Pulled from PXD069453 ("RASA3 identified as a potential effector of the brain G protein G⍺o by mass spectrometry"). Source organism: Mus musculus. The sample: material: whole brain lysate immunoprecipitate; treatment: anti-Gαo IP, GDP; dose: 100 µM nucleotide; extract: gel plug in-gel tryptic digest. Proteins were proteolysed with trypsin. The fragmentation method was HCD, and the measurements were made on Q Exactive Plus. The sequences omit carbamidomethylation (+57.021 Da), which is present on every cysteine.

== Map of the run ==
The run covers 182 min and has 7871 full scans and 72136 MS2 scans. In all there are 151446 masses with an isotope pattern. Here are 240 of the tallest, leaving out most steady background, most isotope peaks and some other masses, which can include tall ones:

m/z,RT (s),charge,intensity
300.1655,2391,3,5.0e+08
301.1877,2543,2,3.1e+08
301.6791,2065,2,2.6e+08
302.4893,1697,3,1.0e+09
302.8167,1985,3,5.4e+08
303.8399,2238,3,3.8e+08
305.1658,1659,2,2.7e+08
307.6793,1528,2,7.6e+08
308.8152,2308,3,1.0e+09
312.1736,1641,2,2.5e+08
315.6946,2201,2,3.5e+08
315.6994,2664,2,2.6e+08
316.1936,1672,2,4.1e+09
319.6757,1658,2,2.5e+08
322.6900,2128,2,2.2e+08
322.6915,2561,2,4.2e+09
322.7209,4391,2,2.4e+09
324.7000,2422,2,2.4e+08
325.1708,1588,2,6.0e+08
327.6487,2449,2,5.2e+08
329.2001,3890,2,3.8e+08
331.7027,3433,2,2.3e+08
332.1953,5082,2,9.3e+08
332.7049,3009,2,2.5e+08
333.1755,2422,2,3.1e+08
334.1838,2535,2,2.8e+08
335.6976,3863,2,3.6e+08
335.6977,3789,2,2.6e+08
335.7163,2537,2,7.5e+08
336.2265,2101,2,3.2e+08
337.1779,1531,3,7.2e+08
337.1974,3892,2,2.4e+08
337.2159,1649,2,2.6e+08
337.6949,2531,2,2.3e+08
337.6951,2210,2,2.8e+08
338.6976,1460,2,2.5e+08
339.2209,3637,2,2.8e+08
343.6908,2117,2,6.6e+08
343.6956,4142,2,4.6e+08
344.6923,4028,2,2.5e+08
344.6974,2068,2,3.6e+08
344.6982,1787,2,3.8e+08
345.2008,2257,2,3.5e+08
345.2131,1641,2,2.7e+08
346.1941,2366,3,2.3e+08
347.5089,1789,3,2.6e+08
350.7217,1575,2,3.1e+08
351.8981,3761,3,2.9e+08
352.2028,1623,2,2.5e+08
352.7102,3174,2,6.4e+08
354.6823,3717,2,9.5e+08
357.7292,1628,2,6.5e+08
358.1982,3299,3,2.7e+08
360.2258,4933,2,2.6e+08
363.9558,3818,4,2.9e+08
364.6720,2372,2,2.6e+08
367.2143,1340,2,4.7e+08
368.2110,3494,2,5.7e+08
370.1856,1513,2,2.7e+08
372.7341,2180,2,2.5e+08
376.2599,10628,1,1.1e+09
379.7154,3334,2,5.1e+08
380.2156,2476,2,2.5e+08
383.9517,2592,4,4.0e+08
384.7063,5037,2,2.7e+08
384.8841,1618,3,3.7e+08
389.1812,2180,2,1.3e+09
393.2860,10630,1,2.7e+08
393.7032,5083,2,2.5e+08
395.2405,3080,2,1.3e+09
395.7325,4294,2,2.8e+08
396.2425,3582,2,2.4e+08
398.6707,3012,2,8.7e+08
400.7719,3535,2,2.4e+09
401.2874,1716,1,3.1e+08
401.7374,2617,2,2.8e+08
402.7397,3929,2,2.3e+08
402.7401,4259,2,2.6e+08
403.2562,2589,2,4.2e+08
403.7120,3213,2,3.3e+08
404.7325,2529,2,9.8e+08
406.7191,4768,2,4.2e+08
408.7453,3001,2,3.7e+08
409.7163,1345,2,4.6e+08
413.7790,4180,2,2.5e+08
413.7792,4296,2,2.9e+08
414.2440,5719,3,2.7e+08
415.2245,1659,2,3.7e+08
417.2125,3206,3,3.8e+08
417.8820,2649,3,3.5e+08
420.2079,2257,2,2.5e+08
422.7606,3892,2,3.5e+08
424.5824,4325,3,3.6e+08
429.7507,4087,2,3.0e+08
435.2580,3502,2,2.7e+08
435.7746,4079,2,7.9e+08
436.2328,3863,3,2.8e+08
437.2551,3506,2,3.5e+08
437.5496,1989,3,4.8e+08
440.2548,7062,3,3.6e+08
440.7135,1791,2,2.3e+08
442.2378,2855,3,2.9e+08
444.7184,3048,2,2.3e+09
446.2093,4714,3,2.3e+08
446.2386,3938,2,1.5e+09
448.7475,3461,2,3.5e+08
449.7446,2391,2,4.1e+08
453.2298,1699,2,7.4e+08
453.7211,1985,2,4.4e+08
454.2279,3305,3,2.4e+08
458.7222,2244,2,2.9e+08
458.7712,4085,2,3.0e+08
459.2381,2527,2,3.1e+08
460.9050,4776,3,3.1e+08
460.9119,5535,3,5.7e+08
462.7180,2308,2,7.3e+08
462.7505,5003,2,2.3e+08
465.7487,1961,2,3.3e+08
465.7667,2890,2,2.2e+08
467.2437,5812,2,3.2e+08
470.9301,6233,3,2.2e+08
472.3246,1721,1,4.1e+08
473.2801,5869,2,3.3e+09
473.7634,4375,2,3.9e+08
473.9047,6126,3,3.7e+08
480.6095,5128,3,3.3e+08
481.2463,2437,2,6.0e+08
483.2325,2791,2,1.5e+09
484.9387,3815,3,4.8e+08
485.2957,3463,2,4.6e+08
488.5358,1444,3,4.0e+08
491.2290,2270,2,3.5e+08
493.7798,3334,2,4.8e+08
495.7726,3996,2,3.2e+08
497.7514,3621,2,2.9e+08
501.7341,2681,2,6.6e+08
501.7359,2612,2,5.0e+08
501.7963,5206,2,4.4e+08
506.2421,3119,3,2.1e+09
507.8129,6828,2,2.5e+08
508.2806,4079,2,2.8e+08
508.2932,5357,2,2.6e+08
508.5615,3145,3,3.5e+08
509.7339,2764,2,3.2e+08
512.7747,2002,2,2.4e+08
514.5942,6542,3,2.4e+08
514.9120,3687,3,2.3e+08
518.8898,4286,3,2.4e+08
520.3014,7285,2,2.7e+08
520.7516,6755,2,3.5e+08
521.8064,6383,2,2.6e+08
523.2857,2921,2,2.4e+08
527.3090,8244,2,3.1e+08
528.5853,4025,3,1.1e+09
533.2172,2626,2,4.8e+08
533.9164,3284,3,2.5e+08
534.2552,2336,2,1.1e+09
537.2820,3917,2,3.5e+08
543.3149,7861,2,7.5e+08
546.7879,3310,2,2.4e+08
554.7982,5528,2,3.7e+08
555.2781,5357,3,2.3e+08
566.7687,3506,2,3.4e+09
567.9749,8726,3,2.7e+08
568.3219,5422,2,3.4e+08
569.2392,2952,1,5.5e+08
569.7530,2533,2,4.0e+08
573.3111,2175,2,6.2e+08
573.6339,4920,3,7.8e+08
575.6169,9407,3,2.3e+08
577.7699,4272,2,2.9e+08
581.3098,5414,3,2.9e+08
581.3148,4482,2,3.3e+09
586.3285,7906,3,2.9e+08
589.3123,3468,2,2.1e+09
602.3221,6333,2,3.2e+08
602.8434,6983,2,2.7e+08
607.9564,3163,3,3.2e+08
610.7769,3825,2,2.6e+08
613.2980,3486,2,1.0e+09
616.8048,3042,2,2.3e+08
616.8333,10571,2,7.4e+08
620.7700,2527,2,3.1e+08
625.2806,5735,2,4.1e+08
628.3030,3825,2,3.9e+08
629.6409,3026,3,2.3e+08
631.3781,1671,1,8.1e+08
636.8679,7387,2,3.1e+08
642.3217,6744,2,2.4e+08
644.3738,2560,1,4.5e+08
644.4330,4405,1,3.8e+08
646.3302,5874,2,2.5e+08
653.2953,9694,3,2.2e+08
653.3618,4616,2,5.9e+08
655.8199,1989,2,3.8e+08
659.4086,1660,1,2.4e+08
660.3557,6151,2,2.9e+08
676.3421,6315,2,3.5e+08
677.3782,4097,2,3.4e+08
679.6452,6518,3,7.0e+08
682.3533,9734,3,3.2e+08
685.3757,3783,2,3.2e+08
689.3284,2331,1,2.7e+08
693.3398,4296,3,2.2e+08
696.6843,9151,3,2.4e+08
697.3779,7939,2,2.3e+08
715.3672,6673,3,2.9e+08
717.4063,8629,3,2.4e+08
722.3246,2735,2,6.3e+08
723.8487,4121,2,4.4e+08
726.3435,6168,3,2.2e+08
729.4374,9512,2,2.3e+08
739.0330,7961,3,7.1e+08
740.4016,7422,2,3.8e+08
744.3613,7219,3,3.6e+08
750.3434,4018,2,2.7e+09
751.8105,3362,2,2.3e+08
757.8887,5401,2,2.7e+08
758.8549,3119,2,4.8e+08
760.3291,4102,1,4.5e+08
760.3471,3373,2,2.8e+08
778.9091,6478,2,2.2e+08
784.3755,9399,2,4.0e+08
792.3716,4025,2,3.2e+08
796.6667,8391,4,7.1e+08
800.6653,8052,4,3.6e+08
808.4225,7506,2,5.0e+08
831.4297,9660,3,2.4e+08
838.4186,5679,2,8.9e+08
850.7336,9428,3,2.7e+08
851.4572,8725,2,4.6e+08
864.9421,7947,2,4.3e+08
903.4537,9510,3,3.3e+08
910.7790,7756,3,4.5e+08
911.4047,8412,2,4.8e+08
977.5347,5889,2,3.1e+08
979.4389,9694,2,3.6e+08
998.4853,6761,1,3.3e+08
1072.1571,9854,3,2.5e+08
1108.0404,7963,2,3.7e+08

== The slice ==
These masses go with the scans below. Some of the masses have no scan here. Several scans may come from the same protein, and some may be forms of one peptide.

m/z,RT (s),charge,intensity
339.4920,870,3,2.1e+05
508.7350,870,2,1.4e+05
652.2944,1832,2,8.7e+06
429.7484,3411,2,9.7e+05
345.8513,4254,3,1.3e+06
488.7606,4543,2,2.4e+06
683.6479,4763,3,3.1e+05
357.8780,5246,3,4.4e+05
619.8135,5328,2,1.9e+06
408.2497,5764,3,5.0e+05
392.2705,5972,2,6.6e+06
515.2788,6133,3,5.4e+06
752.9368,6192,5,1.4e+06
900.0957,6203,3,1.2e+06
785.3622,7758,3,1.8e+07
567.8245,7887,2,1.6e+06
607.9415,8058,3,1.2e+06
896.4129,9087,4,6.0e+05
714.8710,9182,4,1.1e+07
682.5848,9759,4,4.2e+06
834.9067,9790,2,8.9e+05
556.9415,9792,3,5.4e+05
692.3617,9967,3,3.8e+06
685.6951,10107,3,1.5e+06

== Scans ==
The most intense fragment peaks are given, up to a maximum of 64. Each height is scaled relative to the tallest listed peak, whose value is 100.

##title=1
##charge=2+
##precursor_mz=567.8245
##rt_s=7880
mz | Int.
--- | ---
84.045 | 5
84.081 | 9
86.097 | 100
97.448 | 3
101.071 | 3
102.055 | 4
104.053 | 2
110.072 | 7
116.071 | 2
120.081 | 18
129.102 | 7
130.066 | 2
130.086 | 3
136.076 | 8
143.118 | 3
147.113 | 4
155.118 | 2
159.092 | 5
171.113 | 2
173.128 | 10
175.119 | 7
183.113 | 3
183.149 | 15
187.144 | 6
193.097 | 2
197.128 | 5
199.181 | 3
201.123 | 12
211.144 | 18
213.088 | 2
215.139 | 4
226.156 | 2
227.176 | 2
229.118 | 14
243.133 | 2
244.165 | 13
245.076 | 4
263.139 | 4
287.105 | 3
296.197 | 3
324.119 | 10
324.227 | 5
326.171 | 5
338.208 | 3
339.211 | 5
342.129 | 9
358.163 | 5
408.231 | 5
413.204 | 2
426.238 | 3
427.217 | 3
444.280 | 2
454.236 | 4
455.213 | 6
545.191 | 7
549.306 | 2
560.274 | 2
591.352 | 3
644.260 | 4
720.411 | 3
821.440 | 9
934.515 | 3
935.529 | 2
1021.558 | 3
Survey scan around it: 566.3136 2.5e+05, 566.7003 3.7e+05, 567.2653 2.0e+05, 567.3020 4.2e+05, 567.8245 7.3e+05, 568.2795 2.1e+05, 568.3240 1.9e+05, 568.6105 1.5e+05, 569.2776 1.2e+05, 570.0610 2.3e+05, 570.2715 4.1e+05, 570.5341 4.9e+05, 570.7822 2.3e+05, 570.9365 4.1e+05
Fragment annotation: 86.097 immonium L/I, 120.081 immonium F, 211.144 internal-LP, 183.149 internal-LP-CO, 244.165 y2, 201.123 b2, 173.128 a2, 84.081 immonium K-NH3, 821.440 y7, 129.102 y1-H2O, 187.144 internal-LT-CO, 84.045 immonium E-H2O, 197.128 internal-LT-H2O, 102.055 immonium E, 215.139 internal-LT, 147.113 y1, 1021.558 y9, 591.352 y5, 183.113 b2-H2O, 130.086 y1-NH3, 934.515 y8, 296.197 b3-H2O, 226.156 y2-H2O, 444.280 y4
Ranking: {"LSLTEFSLPK": "high"}
Protein: Neurofibromin (Nf1, Q04690)

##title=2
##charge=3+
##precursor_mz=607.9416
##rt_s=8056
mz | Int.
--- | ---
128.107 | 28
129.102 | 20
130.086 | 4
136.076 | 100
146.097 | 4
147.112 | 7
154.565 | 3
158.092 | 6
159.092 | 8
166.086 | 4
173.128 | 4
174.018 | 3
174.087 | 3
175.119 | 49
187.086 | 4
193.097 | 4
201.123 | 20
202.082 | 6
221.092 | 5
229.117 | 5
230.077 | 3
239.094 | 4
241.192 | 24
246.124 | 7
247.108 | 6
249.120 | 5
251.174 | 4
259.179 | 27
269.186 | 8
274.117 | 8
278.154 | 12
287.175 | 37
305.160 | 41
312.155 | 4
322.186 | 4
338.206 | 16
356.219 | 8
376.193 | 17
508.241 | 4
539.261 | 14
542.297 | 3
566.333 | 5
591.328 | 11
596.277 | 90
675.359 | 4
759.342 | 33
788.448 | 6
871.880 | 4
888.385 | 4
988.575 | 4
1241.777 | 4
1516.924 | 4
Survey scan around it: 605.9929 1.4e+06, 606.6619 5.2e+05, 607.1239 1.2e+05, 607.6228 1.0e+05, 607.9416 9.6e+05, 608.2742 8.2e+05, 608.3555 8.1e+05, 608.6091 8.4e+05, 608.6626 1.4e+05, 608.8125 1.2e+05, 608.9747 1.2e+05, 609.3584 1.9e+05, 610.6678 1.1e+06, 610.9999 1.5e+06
Fragment annotation: 136.076 immonium Y, 596.277 y5, 175.119 y1, 759.342 y6, 128.107 a1, 241.192 a2, 201.123 internal-IS, 376.193 y3, 338.206 b3-H2O, 539.261 y4, 274.117 internal-SW, 356.219 b3, 269.186 b2, 159.092 immonium W, 246.124 internal-SW-CO, 202.082 internal-SN, 158.092 y1-NH3, 221.092 internal-YG, 888.385 y7, 173.128 internal-IS-CO, 193.097 internal-YG-CO, 251.174 b2-H2O, 230.077 internal-DN, 542.297 b4, 174.087 internal-SN-CO
Ranking: {"(ac)-LISWYDNEYGYSNR": "fairly high"}
Protein: Glyceraldehyde-3-phosphate dehydrogenase (Gapdh, P16858)

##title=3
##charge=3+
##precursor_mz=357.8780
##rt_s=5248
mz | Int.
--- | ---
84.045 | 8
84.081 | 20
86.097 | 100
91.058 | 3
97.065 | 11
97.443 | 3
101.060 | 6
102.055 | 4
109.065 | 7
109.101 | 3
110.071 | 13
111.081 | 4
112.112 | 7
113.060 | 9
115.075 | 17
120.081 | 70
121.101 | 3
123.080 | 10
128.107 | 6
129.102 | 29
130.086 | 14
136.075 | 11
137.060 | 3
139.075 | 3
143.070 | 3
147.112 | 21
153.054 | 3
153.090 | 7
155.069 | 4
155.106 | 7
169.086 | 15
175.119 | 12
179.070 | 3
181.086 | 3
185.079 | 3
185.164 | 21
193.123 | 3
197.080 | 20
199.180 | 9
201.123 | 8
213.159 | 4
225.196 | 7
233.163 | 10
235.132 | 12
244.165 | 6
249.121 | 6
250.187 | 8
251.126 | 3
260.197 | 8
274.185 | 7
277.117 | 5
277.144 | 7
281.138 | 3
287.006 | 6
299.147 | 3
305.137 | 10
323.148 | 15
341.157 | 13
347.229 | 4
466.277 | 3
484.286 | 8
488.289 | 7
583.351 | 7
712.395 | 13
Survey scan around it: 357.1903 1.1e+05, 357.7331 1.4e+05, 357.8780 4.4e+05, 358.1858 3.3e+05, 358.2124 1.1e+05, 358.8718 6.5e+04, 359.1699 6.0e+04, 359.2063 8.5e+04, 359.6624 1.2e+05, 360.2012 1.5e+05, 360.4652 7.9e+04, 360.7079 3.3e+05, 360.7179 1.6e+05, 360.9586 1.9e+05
Fragment annotation: 86.097 immonium L/I, 120.081 immonium F, 129.102 y1-H2O, 147.112 y1, 185.164 a2, 84.081 immonium K-NH3, 130.086 y1-NH3, 110.071 immonium H, 712.395 y6, 84.045 immonium E-H2O, 260.197 y2, 484.286 y4, 201.123 internal-SL, 583.351 y5, 249.121 internal-FE-CO, 277.117 internal-FE, 213.159 b2, 102.055 immonium E, 347.229 y3, 466.277 y4-H2O
Ranking: {"VLFEVHSLK": "high"}
Protein: Nuclear receptor-binding protein 2 (Nrbp2, Q91V36)

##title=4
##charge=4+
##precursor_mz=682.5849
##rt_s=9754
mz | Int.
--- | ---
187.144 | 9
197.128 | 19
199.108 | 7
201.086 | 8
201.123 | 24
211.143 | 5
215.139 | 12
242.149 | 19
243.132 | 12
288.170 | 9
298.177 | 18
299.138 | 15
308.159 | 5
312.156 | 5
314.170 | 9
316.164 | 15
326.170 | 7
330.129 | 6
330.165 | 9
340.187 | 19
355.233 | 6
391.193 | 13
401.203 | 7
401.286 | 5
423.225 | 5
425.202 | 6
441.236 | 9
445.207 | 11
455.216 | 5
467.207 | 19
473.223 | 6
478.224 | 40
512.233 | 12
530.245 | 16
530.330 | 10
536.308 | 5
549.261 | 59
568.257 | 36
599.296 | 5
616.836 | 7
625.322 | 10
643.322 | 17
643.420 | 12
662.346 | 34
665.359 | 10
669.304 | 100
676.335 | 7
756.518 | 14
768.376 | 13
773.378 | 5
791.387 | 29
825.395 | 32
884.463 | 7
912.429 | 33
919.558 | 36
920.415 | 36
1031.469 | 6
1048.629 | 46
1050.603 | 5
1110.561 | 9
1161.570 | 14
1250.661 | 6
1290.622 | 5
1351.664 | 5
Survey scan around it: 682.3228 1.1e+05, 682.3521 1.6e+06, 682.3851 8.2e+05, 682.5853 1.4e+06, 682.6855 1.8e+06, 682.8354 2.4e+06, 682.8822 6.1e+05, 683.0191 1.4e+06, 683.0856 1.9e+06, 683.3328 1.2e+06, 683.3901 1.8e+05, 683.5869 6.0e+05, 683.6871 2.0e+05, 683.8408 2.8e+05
Fragment annotation: none
Ranking: no reliable match
Several fragments fit a peptide of similar m/z: SLEAEILQLQEELASSER (3+), giving 201.123 b2, 330.165 b3, 391.193 y3, 401.203 b4, 478.224 y4, 530.245 b5, 549.261 y5, 662.346 y6, 791.387 y7, 1161.570 y10

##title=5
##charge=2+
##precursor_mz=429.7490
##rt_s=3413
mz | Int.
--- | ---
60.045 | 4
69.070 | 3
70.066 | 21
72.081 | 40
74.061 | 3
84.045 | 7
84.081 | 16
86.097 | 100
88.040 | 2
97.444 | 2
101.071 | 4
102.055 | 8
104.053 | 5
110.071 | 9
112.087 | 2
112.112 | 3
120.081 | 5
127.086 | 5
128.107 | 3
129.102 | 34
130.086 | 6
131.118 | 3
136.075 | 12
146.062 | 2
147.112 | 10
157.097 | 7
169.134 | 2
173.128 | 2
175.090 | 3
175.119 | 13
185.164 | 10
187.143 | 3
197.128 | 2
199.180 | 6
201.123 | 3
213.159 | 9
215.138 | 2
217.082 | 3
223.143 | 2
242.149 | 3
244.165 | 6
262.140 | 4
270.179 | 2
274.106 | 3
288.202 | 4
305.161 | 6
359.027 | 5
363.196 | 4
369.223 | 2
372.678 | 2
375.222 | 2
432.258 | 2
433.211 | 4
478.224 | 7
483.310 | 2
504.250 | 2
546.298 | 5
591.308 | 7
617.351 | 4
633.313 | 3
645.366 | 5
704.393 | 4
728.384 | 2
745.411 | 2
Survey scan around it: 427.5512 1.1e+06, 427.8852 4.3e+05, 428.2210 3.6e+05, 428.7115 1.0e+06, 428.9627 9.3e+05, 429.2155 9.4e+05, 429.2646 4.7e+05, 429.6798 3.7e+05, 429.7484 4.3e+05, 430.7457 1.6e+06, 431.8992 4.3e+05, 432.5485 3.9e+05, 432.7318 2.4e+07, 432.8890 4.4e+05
Fragment annotation: 86.097 immonium L/I, 129.102 y1-H2O, 84.081 immonium K-NH3, 147.112 y1, 102.055 immonium E, 84.045 immonium E-H2O, 130.086 y1-NH3, 101.071 immonium Q, 262.140 y2, 617.351 y5, 242.149 b2, 375.222 y3, 728.384 y6-NH3, 745.411 y6, 88.040 immonium D
Ranking: {"IQELLDK": "fairly high"}
Protein: Junction-mediating and -regulatory protein (Jmy, Q9QXM1) (or a close relative)

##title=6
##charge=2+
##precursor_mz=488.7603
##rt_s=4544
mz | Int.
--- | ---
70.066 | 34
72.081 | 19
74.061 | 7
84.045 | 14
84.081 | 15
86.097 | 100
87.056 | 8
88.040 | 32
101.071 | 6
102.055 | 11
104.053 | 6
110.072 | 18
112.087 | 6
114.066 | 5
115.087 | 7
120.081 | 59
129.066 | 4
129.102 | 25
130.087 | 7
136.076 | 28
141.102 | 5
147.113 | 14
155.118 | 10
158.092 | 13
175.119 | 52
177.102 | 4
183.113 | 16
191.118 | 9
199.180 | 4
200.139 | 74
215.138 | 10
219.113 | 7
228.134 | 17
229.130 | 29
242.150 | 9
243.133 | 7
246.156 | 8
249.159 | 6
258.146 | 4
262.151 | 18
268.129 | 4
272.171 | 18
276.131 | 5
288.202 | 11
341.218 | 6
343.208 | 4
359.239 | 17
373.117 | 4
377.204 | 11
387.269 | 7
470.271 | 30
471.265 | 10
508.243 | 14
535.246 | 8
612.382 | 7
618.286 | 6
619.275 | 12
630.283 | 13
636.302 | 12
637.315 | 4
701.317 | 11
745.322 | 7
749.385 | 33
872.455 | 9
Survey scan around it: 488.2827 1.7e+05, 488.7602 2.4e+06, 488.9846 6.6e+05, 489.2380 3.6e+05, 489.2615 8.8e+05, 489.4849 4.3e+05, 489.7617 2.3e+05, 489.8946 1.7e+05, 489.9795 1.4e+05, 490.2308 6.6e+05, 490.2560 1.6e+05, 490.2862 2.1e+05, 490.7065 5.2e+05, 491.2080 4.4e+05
Fragment annotation: 86.097 immonium L/I, 200.139 a2, 749.385 y6, 129.102 y1-H2O, 228.134 b2, 84.081 immonium K-NH3, 84.045 immonium E-H2O, 508.243 y4, 147.113 y1, 636.302 y5, 619.275 y5-NH3, 377.204 y3, 102.055 immonium E, 87.056 a1, 74.061 immonium T, 130.087 y1-NH3, 341.218 b3, 618.286 y5-H2O, 104.053 immonium M, 101.071 immonium Q, 258.146 y2-H2O
Ranking: {"NLLQMTEK": "high"}
Protein: Neurofibromin (Nf1, Q04690)

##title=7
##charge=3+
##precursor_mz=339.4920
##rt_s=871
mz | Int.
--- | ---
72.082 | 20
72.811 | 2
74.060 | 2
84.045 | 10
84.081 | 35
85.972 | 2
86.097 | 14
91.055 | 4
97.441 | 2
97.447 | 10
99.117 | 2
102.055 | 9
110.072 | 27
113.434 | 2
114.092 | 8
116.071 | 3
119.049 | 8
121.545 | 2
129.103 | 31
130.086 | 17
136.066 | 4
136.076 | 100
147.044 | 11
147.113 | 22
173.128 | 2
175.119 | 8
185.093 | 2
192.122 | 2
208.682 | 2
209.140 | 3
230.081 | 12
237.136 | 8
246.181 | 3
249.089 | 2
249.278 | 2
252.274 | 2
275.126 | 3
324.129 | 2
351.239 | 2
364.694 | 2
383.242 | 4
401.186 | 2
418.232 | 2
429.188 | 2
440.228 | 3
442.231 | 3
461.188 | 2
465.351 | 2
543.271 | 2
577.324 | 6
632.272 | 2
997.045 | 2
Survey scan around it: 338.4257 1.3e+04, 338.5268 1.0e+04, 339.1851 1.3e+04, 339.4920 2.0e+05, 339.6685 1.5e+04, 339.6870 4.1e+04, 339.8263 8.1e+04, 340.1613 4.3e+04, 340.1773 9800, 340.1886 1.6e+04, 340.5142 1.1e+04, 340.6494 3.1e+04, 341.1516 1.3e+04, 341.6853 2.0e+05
Fragment annotation: 136.076 immonium Y, 84.081 immonium K-NH3, 129.103 y1-H2O, 110.072 immonium H, 147.113 y1, 72.082 immonium V, 130.086 y1-NH3, 84.045 immonium E-H2O, 102.055 immonium E, 237.136 internal-HV, 577.324 y5, 383.242 y3, 275.126 internal-HH, 246.181 y2, 209.140 internal-HV-CO, 324.129 internal-EGH, 461.188 internal-EGHH, 74.060 y1²⁺, 192.122 y3²⁺
Ranking: {"YM(ox)EGHHVK": "fairly high"}
Protein: Mitochondrial import inner membrane translocase subunit TIM50 (Timm50, Q9D880)

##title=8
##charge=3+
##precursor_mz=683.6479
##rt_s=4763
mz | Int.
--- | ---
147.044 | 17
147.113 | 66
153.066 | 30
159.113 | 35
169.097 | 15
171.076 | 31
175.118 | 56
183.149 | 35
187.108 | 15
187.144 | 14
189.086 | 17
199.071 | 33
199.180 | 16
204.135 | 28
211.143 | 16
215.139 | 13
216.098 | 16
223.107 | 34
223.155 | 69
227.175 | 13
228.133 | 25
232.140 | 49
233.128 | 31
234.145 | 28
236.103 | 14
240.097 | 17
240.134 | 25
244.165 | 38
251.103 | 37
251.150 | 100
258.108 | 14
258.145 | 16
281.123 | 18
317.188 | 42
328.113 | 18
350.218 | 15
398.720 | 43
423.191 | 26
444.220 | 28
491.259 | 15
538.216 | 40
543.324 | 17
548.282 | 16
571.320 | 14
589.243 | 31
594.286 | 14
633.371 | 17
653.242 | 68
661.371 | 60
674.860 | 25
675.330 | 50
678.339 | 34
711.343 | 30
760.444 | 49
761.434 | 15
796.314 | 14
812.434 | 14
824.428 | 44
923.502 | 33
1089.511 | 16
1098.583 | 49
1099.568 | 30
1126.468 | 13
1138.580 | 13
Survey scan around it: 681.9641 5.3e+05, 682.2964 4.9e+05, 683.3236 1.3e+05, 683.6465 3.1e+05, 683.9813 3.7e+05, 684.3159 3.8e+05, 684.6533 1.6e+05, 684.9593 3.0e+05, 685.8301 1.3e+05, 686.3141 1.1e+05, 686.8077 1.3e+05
Fragment annotation: none
Ranking: no reliable match

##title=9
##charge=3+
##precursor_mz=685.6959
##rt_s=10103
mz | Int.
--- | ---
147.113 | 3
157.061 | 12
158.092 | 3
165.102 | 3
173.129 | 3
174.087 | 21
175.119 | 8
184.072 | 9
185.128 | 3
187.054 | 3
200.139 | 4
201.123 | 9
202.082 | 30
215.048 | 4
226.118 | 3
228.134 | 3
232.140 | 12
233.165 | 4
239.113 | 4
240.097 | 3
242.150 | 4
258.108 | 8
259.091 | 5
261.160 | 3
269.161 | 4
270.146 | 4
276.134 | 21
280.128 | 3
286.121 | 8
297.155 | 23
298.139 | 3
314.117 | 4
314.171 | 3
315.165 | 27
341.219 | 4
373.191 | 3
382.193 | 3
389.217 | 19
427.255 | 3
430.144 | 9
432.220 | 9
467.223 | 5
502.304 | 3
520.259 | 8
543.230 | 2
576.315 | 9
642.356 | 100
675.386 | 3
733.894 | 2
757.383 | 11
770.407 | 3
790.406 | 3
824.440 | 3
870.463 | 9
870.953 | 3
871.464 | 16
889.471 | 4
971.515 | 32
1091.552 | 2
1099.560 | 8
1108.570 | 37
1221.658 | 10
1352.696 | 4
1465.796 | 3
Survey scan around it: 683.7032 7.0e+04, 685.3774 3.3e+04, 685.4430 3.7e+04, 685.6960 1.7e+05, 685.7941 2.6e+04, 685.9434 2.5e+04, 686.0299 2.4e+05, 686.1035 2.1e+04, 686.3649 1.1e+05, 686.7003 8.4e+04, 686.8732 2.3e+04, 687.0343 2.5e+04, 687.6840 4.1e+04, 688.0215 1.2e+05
Fragment annotation: 642.356 y6, 1108.570 y10, 971.515 y9, 202.082 b2, 315.165 b3, 297.155 b3-H2O, 174.087 a2, 276.134 internal-FQ, 389.217 internal-IFQ, 232.140 y2, 757.383 y7, 1221.658 y11, 870.463 y8, 184.072 b2-H2O, 201.123 internal-SI, 432.220 y4, 175.119 y1, 258.108 internal-AEG, 520.259 internal-FQLM, 467.223 internal-HTLD, 233.165 internal-IF-CO, 242.150 internal-QL, 239.113 internal-HT, 1352.696 y12, 261.160 internal-IF, 870.953 y15²⁺, 298.139 b3-NH3, 173.129 internal-SI-CO, 185.128 internal-LA, 373.191 internal-QLM, 502.304 internal-IFQL, 240.097 internal-AEG-H2O, 1465.796 y13, 158.092 y1-NH3, 382.193 internal-MIH, 314.171 internal-LAE, 1091.552 y10-NH3
Ranking: {"NSIFQLMIHTLDPLAEGR": "high"}
Protein: Isoform 2 of Sodium/potassium/calcium exchanger 2 (Slc24a2, Q8BUN9-2) (or a close relative)

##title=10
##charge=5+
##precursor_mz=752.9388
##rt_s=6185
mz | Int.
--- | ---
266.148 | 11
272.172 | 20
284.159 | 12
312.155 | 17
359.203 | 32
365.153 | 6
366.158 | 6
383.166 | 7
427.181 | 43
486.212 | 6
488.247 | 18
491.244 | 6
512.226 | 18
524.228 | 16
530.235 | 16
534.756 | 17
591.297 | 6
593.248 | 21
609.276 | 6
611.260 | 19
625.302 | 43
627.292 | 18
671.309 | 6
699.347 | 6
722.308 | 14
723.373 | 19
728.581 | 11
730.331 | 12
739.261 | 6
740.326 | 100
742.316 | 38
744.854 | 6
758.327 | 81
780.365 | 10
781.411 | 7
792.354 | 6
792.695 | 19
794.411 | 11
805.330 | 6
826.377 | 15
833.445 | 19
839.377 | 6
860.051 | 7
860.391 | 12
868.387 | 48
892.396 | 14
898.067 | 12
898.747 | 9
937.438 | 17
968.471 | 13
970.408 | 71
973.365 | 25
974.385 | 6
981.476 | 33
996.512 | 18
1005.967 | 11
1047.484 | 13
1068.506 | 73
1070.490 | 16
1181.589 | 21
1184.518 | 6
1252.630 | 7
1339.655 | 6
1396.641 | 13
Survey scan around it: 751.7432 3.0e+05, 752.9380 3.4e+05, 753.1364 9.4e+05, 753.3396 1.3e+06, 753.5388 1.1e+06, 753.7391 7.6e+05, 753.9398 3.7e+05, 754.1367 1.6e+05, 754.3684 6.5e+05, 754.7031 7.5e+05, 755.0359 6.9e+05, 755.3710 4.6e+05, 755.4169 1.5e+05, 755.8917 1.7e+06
Fragment annotation: 740.326 y6, 758.327 b7, 1068.506 y9, 970.408 b9, 868.387 y7, 427.181 internal-PDVD, 625.302 y5, 981.476 y8, 359.203 y3, 593.248 b6-H2O, 1181.589 y10, 272.172 y2, 611.260 b6, 488.247 y4, 627.292 internal-PHSASF, 312.155 internal-PDV, 534.756 y9²⁺, 937.438 y17²⁺, 524.228 b5, 730.331 a7, 898.067 y24³⁺, 1005.967 y18²⁺, 780.365 y14²⁺, 383.166 internal-HSAS, 1252.630 y11, 792.354 y21³⁺, 1184.518 b11, 1339.655 y12, 366.158 b3, 491.244 y8²⁺, 486.212 internal-NYHA, 591.297 y10²⁺
Ranking: {"MPHSASFPDVDTTSNYHAQDYGSALSLQDHESPR": "high"}
Protein: Sorbin and SH3 domain-containing protein 2 (Sorbs2, Q3UTJ2)

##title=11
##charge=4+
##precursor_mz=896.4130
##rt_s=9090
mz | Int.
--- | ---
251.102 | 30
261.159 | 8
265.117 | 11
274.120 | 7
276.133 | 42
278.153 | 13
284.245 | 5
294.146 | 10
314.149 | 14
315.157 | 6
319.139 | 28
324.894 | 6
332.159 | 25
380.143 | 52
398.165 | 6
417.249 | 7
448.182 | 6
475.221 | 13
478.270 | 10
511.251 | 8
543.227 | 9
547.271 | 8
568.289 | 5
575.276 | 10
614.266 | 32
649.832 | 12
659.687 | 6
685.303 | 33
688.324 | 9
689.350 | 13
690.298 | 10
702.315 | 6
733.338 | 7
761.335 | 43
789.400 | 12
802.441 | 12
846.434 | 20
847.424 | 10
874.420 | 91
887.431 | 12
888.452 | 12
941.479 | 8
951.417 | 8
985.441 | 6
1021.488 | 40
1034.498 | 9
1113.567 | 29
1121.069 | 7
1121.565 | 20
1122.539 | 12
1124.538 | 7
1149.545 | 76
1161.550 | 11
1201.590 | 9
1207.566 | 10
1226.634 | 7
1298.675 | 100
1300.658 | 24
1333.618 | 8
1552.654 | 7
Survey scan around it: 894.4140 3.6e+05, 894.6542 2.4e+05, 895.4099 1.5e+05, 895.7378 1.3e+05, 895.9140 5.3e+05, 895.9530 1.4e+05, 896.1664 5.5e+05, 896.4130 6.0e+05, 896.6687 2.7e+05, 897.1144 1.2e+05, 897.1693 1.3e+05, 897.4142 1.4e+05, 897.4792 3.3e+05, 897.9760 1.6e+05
Fragment annotation: 1149.545 y9, 1021.488 y8, 278.153 y2, 575.276 b5, 511.251 y8²⁺
Ranking: {"AFQDISTYFSDEEWGKLTQWQKSAYMYMK picked at isotope +1": "low", "AFQ(deam)DISTYFSDEEWGKLTQWQKSAYMYMK": "very low", "AFQDISTYFSDEEWGKLTQ(deam)WQKSAYMYMK": "very low"}
The extra dalton could be deamidation or an isotope peak.
Protein: Ssxb3 protein (Ssxb3, Q5M8N5), if the peptide is right

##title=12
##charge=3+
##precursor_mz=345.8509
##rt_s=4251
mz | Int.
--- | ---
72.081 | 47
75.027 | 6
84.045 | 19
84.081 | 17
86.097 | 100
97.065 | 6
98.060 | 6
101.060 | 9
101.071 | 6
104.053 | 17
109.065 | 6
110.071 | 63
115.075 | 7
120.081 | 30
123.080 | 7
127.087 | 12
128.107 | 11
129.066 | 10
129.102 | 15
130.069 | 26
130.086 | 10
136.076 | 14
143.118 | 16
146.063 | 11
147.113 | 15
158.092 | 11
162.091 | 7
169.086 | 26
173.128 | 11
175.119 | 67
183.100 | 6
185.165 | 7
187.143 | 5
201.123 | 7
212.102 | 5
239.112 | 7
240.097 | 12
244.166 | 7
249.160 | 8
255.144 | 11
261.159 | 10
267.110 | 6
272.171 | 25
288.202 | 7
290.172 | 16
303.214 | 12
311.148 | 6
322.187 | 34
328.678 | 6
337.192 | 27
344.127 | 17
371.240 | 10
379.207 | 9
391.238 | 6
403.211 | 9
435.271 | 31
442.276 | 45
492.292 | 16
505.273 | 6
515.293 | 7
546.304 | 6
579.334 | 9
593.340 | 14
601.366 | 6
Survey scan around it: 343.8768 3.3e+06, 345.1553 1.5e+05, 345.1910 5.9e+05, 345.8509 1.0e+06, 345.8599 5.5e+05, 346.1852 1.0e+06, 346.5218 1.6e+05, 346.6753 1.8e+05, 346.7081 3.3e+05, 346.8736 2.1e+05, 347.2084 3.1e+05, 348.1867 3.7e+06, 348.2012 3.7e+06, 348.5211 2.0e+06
Fragment annotation: 86.097 immonium L/I, 175.119 y1, 110.071 immonium H, 72.081 immonium V, 442.276 y4, 322.187 internal-LHA, 130.069 a1, 272.171 y2, 104.053 immonium M, 344.127 b3, 290.172 y5²⁺, 255.144 y2-NH3, 158.092 y1-NH3, 371.240 y3, 579.334 y5
Ranking: {"(+26)-MADLHAVPR": "fairly high"}
Protein: Dihydropyrimidinase-related protein 3 (Dpysl3, Q62188)

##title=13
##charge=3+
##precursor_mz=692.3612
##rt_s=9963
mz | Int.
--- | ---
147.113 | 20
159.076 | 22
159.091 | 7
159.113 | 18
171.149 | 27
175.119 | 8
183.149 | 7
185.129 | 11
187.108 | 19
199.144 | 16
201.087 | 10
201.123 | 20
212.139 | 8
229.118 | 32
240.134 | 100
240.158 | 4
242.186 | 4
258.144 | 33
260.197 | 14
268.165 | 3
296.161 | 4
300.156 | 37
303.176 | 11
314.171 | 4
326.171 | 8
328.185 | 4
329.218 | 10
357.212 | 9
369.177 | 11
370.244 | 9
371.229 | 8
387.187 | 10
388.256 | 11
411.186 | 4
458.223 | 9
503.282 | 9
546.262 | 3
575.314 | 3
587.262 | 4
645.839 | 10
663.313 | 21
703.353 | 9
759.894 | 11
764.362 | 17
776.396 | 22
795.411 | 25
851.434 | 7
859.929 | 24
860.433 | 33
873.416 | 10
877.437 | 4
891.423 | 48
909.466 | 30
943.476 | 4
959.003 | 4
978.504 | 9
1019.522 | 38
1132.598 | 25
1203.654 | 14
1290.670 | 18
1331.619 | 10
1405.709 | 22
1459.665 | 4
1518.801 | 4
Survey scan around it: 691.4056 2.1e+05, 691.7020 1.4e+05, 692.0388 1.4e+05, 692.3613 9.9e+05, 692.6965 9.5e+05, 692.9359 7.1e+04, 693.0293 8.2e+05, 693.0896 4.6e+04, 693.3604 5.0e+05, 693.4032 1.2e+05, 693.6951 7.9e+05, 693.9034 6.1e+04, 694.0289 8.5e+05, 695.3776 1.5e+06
Fragment annotation: 240.134 b3-H2O, 891.423 y7, 1019.522 y8, 300.156 internal-VEA, 860.433 y15²⁺ isotope, 258.144 b3, 229.118 internal-VE, 909.466 y16²⁺, 171.149 internal-VV-CO, 1132.598 y9, 795.411 y14²⁺, 859.929 y15²⁺, 159.076 b2, 1405.709 y12, 776.396 y6, 663.313 y5, 201.123 internal-VE-CO, 147.113 y1, 187.108 internal-SV, 1290.670 y11, 159.113 internal-SV-CO, 199.144 internal-VV, 260.197 y2, 759.894 y13²⁺, 388.256 y3, 185.129 internal-AL, 201.087 internal-EA, 873.416 y7-H2O, 645.839 y11²⁺, 329.218 a4, 387.187 internal-ALDS, 370.244 y3-H2O, 357.212 b4, 503.282 y4, 703.353 y12²⁺, 371.229 y3-NH3, 296.161 internal-EAL-H2O, 943.476 b10, 242.186 y2-H2O, 328.185 internal-VVE, 959.003 y17²⁺, 314.171 internal-EAL
Ranking: {"ASVVEALDSALKDICDQIK": "high"}
Protein: Sorbin and SH3 domain-containing protein 2 (Sorbs2, Q3UTJ2)

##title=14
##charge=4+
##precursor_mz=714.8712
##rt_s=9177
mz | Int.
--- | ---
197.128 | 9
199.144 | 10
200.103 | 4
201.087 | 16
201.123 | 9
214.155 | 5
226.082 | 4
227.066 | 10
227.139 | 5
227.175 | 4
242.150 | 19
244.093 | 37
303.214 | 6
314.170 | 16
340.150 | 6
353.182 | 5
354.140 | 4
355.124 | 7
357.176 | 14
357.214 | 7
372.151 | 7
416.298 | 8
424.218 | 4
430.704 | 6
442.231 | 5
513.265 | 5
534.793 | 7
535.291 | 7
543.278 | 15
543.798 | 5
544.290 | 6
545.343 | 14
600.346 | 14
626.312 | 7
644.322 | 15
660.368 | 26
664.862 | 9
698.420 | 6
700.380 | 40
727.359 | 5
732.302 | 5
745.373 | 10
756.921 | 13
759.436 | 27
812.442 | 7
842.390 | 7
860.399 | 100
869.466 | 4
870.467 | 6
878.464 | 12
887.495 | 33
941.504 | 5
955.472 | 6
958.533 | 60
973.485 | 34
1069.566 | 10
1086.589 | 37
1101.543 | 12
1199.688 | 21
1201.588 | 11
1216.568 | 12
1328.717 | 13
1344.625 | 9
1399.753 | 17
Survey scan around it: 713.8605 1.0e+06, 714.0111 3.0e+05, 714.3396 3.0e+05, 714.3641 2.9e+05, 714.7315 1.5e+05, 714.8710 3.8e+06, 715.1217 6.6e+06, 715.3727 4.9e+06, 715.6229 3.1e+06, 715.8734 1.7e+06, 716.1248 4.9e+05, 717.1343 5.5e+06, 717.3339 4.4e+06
Fragment annotation: none
Ranking: none found

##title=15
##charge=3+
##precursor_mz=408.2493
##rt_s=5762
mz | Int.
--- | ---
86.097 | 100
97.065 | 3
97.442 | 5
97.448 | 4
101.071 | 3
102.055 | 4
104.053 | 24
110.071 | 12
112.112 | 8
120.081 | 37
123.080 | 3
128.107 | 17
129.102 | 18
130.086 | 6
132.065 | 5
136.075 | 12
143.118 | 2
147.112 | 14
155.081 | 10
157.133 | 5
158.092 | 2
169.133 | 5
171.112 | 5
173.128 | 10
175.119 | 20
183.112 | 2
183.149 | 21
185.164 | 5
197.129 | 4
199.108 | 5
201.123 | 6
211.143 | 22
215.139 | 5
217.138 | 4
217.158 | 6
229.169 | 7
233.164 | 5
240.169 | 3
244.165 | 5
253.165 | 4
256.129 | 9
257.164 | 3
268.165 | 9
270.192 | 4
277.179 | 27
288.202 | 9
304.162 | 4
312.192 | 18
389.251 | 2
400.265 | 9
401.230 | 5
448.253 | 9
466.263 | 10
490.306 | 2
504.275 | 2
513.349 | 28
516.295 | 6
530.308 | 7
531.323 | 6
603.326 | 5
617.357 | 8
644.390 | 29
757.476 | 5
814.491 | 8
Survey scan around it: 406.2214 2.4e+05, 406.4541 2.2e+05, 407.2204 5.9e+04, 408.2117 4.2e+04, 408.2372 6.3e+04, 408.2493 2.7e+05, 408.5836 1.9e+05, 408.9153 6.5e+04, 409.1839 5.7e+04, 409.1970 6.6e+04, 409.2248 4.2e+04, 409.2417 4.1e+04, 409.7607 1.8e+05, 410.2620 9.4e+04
Fragment annotation: 86.097 immonium L/I, 644.390 y5, 513.349 y4, 104.053 immonium M, 211.143 b2, 183.149 a2, 312.192 b3, 129.102 y1-H2O, 147.112 y1, 466.263 b5, 155.081 internal-PG, 448.253 b5-H2O, 400.265 y3, 256.129 internal-TPG, 268.165 internal-PGL, 112.112 a1, 814.491 y7, 530.308 b10-NH3²⁺, 130.086 y1-NH3, 244.165 y2, 171.112 internal-GL, 757.476 y6, 199.108 internal-TP, 401.230 internal-MIR, 270.192 internal-IR, 143.118 internal-GL-CO
Ranking: {"(+26)-LATPGLMIRPK": "fairly high"}
Protein: Sodium/potassium-transporting ATPase subunit beta-2 (Atp1b2, P14231)

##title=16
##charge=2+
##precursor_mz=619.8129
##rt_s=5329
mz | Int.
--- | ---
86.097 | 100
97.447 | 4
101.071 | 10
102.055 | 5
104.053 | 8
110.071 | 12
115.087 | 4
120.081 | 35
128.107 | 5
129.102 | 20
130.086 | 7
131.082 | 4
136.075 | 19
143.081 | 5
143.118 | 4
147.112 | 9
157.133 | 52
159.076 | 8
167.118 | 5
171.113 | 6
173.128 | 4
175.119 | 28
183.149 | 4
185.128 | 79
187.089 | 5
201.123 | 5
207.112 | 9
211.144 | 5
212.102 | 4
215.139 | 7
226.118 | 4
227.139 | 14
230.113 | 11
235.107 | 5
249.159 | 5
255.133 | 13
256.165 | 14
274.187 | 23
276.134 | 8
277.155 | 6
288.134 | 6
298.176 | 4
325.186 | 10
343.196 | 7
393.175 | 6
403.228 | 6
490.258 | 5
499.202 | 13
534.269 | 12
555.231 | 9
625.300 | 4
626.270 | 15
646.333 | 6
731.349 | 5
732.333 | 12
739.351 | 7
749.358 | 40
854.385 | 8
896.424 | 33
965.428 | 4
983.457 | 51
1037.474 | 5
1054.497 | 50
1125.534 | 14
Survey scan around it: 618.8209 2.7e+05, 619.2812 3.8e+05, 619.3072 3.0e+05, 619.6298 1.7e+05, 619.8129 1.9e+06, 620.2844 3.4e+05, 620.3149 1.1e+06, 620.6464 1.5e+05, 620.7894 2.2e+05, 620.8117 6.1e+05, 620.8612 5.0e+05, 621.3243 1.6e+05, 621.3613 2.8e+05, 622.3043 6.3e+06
Fragment annotation: 86.097 immonium L/I, 185.128 b2, 157.133 a2, 983.457 y8, 1054.497 y9, 749.358 y6, 120.081 immonium F, 896.424 y7, 175.119 y1, 274.187 y2, 1125.534 y10, 256.165 b3, 534.269 y4, 732.333 y6-NH3, 230.113 internal-AAS, 101.071 immonium Q, 325.186 b4-H2O, 207.112 internal-SF-CO, 104.053 immonium M, 276.134 internal-FQ, 159.076 internal-AS, 343.196 b4, 403.228 y3, 235.107 internal-SF, 167.118 b2-H2O, 731.349 y6-H2O, 143.081 internal-AA, 1037.474 y9-NH3, 102.055 immonium E, 131.082 internal-AS-CO, 212.102 internal-AAS-H2O, 965.428 b9, 115.087 internal-AA-CO
Ranking: {"LAASFQSMEVR": "high"}
Protein: Ras-related GTP-binding protein A (Rraga, Q80X95) (or a close relative)

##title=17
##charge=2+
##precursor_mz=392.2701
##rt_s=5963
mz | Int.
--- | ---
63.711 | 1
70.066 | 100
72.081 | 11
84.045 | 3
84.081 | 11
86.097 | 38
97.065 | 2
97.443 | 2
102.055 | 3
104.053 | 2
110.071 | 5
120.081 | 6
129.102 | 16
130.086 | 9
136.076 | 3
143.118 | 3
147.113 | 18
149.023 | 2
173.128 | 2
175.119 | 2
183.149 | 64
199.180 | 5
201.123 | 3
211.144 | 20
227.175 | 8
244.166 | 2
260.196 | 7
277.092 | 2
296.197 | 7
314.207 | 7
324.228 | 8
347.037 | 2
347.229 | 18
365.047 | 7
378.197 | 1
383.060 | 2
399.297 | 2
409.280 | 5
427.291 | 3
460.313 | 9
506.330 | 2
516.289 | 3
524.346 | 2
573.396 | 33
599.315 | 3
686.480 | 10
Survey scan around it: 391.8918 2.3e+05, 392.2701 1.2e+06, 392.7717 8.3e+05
Fragment annotation: 70.066 immonium P, 183.149 a2, 86.097 immonium L/I, 573.396 y5, 211.144 b2, 147.113 y1, 347.229 y3, 129.102 y1-H2O, 84.081 immonium K-NH3, 460.313 y4, 130.086 y1-NH3, 227.175 internal-LL, 324.228 b3, 296.197 internal-LLS-H2O, 314.207 internal-LLS, 260.196 y2, 199.180 internal-LL-CO, 201.123 internal-LS, 427.291 internal-LLSL, 506.330 b5-H2O, 173.128 internal-LS-CO, 524.346 b5
Ranking: {"LPLLSLK": "medium", "PLILTVK": "very low"}
More than one peptide fits the precursor and some of the fragments.
Protein: Cilia- and flagella-associated protein 300 (Cfap300, Q14BZ1), if the peptide is right

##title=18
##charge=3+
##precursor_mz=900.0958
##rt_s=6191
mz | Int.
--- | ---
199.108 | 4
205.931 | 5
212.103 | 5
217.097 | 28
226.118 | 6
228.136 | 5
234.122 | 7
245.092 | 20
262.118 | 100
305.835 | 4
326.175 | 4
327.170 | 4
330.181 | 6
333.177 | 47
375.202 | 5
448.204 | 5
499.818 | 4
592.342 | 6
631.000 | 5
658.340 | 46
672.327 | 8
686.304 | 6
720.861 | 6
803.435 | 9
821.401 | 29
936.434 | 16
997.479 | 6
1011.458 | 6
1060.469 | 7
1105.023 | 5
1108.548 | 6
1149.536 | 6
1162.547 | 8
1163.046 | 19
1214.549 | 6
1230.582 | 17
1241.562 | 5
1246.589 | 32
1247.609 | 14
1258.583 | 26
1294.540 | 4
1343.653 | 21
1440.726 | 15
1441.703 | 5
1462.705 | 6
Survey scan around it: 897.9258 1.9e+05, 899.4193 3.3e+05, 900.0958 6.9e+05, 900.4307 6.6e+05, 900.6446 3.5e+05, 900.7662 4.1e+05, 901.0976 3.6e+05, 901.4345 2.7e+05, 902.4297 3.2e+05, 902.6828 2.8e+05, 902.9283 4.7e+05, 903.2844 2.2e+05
Fragment annotation: 262.118 b2, 333.177 y3, 658.340 y6, 1246.589 y11, 821.401 y7, 1258.583 b11, 1343.653 y12, 245.092 b2-NH3, 1163.046 y21²⁺ isotope, 1230.582 a11, 936.434 y8, 1440.726 y13, 672.327 y12²⁺, 1162.547 y21²⁺, 1060.469 b9, 234.122 a2, 720.861 y13²⁺, 1149.536 y10, 1105.023 y20²⁺, 228.136 internal-NI, 448.204 y4, 212.103 internal-PN, 1241.562 b11-NH3, 375.202 b3, 199.108 internal-PT
Ranking: {"FNIDGNNERPTPPPNVDYPLDGEK": "high"}
Protein: Actin-related protein 10 (Actr10, Q9QZB7)

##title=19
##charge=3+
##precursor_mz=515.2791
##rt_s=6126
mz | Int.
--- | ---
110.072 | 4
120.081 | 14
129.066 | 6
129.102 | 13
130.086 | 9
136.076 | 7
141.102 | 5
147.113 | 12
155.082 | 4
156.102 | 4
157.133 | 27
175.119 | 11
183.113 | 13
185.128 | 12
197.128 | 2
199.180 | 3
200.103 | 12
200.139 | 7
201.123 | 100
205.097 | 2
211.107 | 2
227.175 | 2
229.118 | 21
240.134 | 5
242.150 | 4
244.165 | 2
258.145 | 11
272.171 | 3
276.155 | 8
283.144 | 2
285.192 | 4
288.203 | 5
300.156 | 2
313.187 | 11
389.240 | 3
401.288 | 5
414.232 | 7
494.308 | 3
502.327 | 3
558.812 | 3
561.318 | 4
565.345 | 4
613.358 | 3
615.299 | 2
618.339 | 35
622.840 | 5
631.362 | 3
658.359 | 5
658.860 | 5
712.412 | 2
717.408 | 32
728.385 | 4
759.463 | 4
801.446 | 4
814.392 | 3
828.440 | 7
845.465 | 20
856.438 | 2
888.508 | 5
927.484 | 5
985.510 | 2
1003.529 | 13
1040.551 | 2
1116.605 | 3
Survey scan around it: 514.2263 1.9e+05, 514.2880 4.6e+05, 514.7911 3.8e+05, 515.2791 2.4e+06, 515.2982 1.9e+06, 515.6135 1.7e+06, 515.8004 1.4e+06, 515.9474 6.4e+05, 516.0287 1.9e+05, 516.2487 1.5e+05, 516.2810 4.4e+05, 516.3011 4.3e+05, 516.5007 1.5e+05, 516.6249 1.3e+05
Fragment annotation: 201.123 a2, 229.118 b2, 129.102 y1-H2O, 1003.529 y8, 147.113 y1, 200.103 internal-AGA, 313.187 internal-LAGA, 258.145 y2-H2O, 130.086 y1-NH3, 276.155 y2, 622.840 y11²⁺, 658.860 y12²⁺ isotope, 658.359 y12²⁺, 888.508 y7, 759.463 y6, 242.150 internal-LAG, 631.362 y5, 1116.605 y9, 502.327 y4, 558.812 y9²⁺, 613.358 y5-H2O, 389.240 y3, 300.156 b3, 211.107 b2-H2O
Ranking: {"DLAGALDEKELIEK": "high"}
Protein: ADP-ribosylation factor-like protein 8A (Arl8a, Q8VEH3)

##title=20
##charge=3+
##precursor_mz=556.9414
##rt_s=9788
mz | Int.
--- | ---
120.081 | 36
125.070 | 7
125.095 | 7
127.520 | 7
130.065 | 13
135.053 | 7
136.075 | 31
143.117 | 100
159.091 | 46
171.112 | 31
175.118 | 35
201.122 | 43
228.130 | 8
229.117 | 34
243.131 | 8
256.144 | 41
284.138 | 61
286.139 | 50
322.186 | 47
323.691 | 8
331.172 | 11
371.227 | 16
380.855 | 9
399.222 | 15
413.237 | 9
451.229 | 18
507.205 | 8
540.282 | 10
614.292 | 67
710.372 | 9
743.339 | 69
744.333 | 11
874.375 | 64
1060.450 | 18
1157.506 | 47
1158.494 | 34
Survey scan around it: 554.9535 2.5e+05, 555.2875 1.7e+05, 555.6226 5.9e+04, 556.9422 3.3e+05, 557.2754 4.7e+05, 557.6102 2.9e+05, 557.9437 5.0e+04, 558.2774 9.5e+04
Fragment annotation: 143.117 a2, 743.339 y5, 614.292 y4, 874.375 y6, 284.138 internal-PW, 286.139 b3, 1157.506 y8, 322.186 y2, 159.091 immonium W, 201.122 internal-DL-CO, 256.144 internal-PW-CO, 120.081 immonium F, 175.118 y1, 229.117 internal-DL, 136.075 immonium Y, 171.112 b2, 1060.450 y7, 451.229 y3, 371.227 a4, 399.222 b4
Ranking: {"AVDLIPWMEYEFR": "high"}
Protein: Contactin-1 (Cntn1, P12960)

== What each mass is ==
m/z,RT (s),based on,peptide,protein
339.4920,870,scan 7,YM(ox)EGHHVK,Timm50
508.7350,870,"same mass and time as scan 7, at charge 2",YM(ox)EGHHVK,Timm50
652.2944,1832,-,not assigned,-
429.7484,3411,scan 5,IQELLDK,Jmy (or a close relative)
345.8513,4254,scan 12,(+26)-MADLHAVPR,Dpysl3
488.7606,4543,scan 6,NLLQMTEK,Nf1
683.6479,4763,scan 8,not assigned,-
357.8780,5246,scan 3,VLFEVHSLK,Nrbp2
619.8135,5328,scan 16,LAASFQSMEVR,Rraga (or a close relative)
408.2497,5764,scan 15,(+26)-LATPGLMIRPK,Atp1b2
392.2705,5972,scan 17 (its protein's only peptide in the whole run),LPLLSLK (uncertain),"Cfap300, if the peptide is right (rests on one peptide)"
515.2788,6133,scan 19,DLAGALDEKELIEK,Arl8a
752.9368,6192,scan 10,MPHSASFPDVDTTSNYHAQDYGSALSLQDHESPR,Sorbs2
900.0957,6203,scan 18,FNIDGNNERPTPPPNVDYPLDGEK,Actr10
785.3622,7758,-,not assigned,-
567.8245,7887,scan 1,LSLTEFSLPK,Nf1
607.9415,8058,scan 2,(ac)-LISWYDNEYGYSNR,Gapdh
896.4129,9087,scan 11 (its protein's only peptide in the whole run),AFQDISTYFSDEEWGKLTQWQKSAYMYMK picked at isotope +1 (only a guess),"Ssxb3, if the peptide is right (rests on one peptide)"
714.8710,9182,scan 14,not assigned,-
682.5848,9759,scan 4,not assigned,-
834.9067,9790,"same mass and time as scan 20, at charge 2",AVDLIPWMEYEFR,Cntn1
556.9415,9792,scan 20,AVDLIPWMEYEFR,Cntn1
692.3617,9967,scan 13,ASVVEALDSALKDICDQIK,Sorbs2
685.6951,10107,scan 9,NSIFQLMIHTLDPLAEGR,Slc24a2 (or a close relative)

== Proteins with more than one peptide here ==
- Scans 1 and 6: 2 peptides of Neurofibromin (Nf1, Q04690). These scans cover residues 1340-1347 and 2153-2162 of its 2841 residues.
- Scans 10 and 13: 2 peptides of Sorbin and SH3 domain-containing protein 2 (Sorbs2, Q3UTJ2). These scans cover residues 804-822 and 887-920 of its 1180 residues.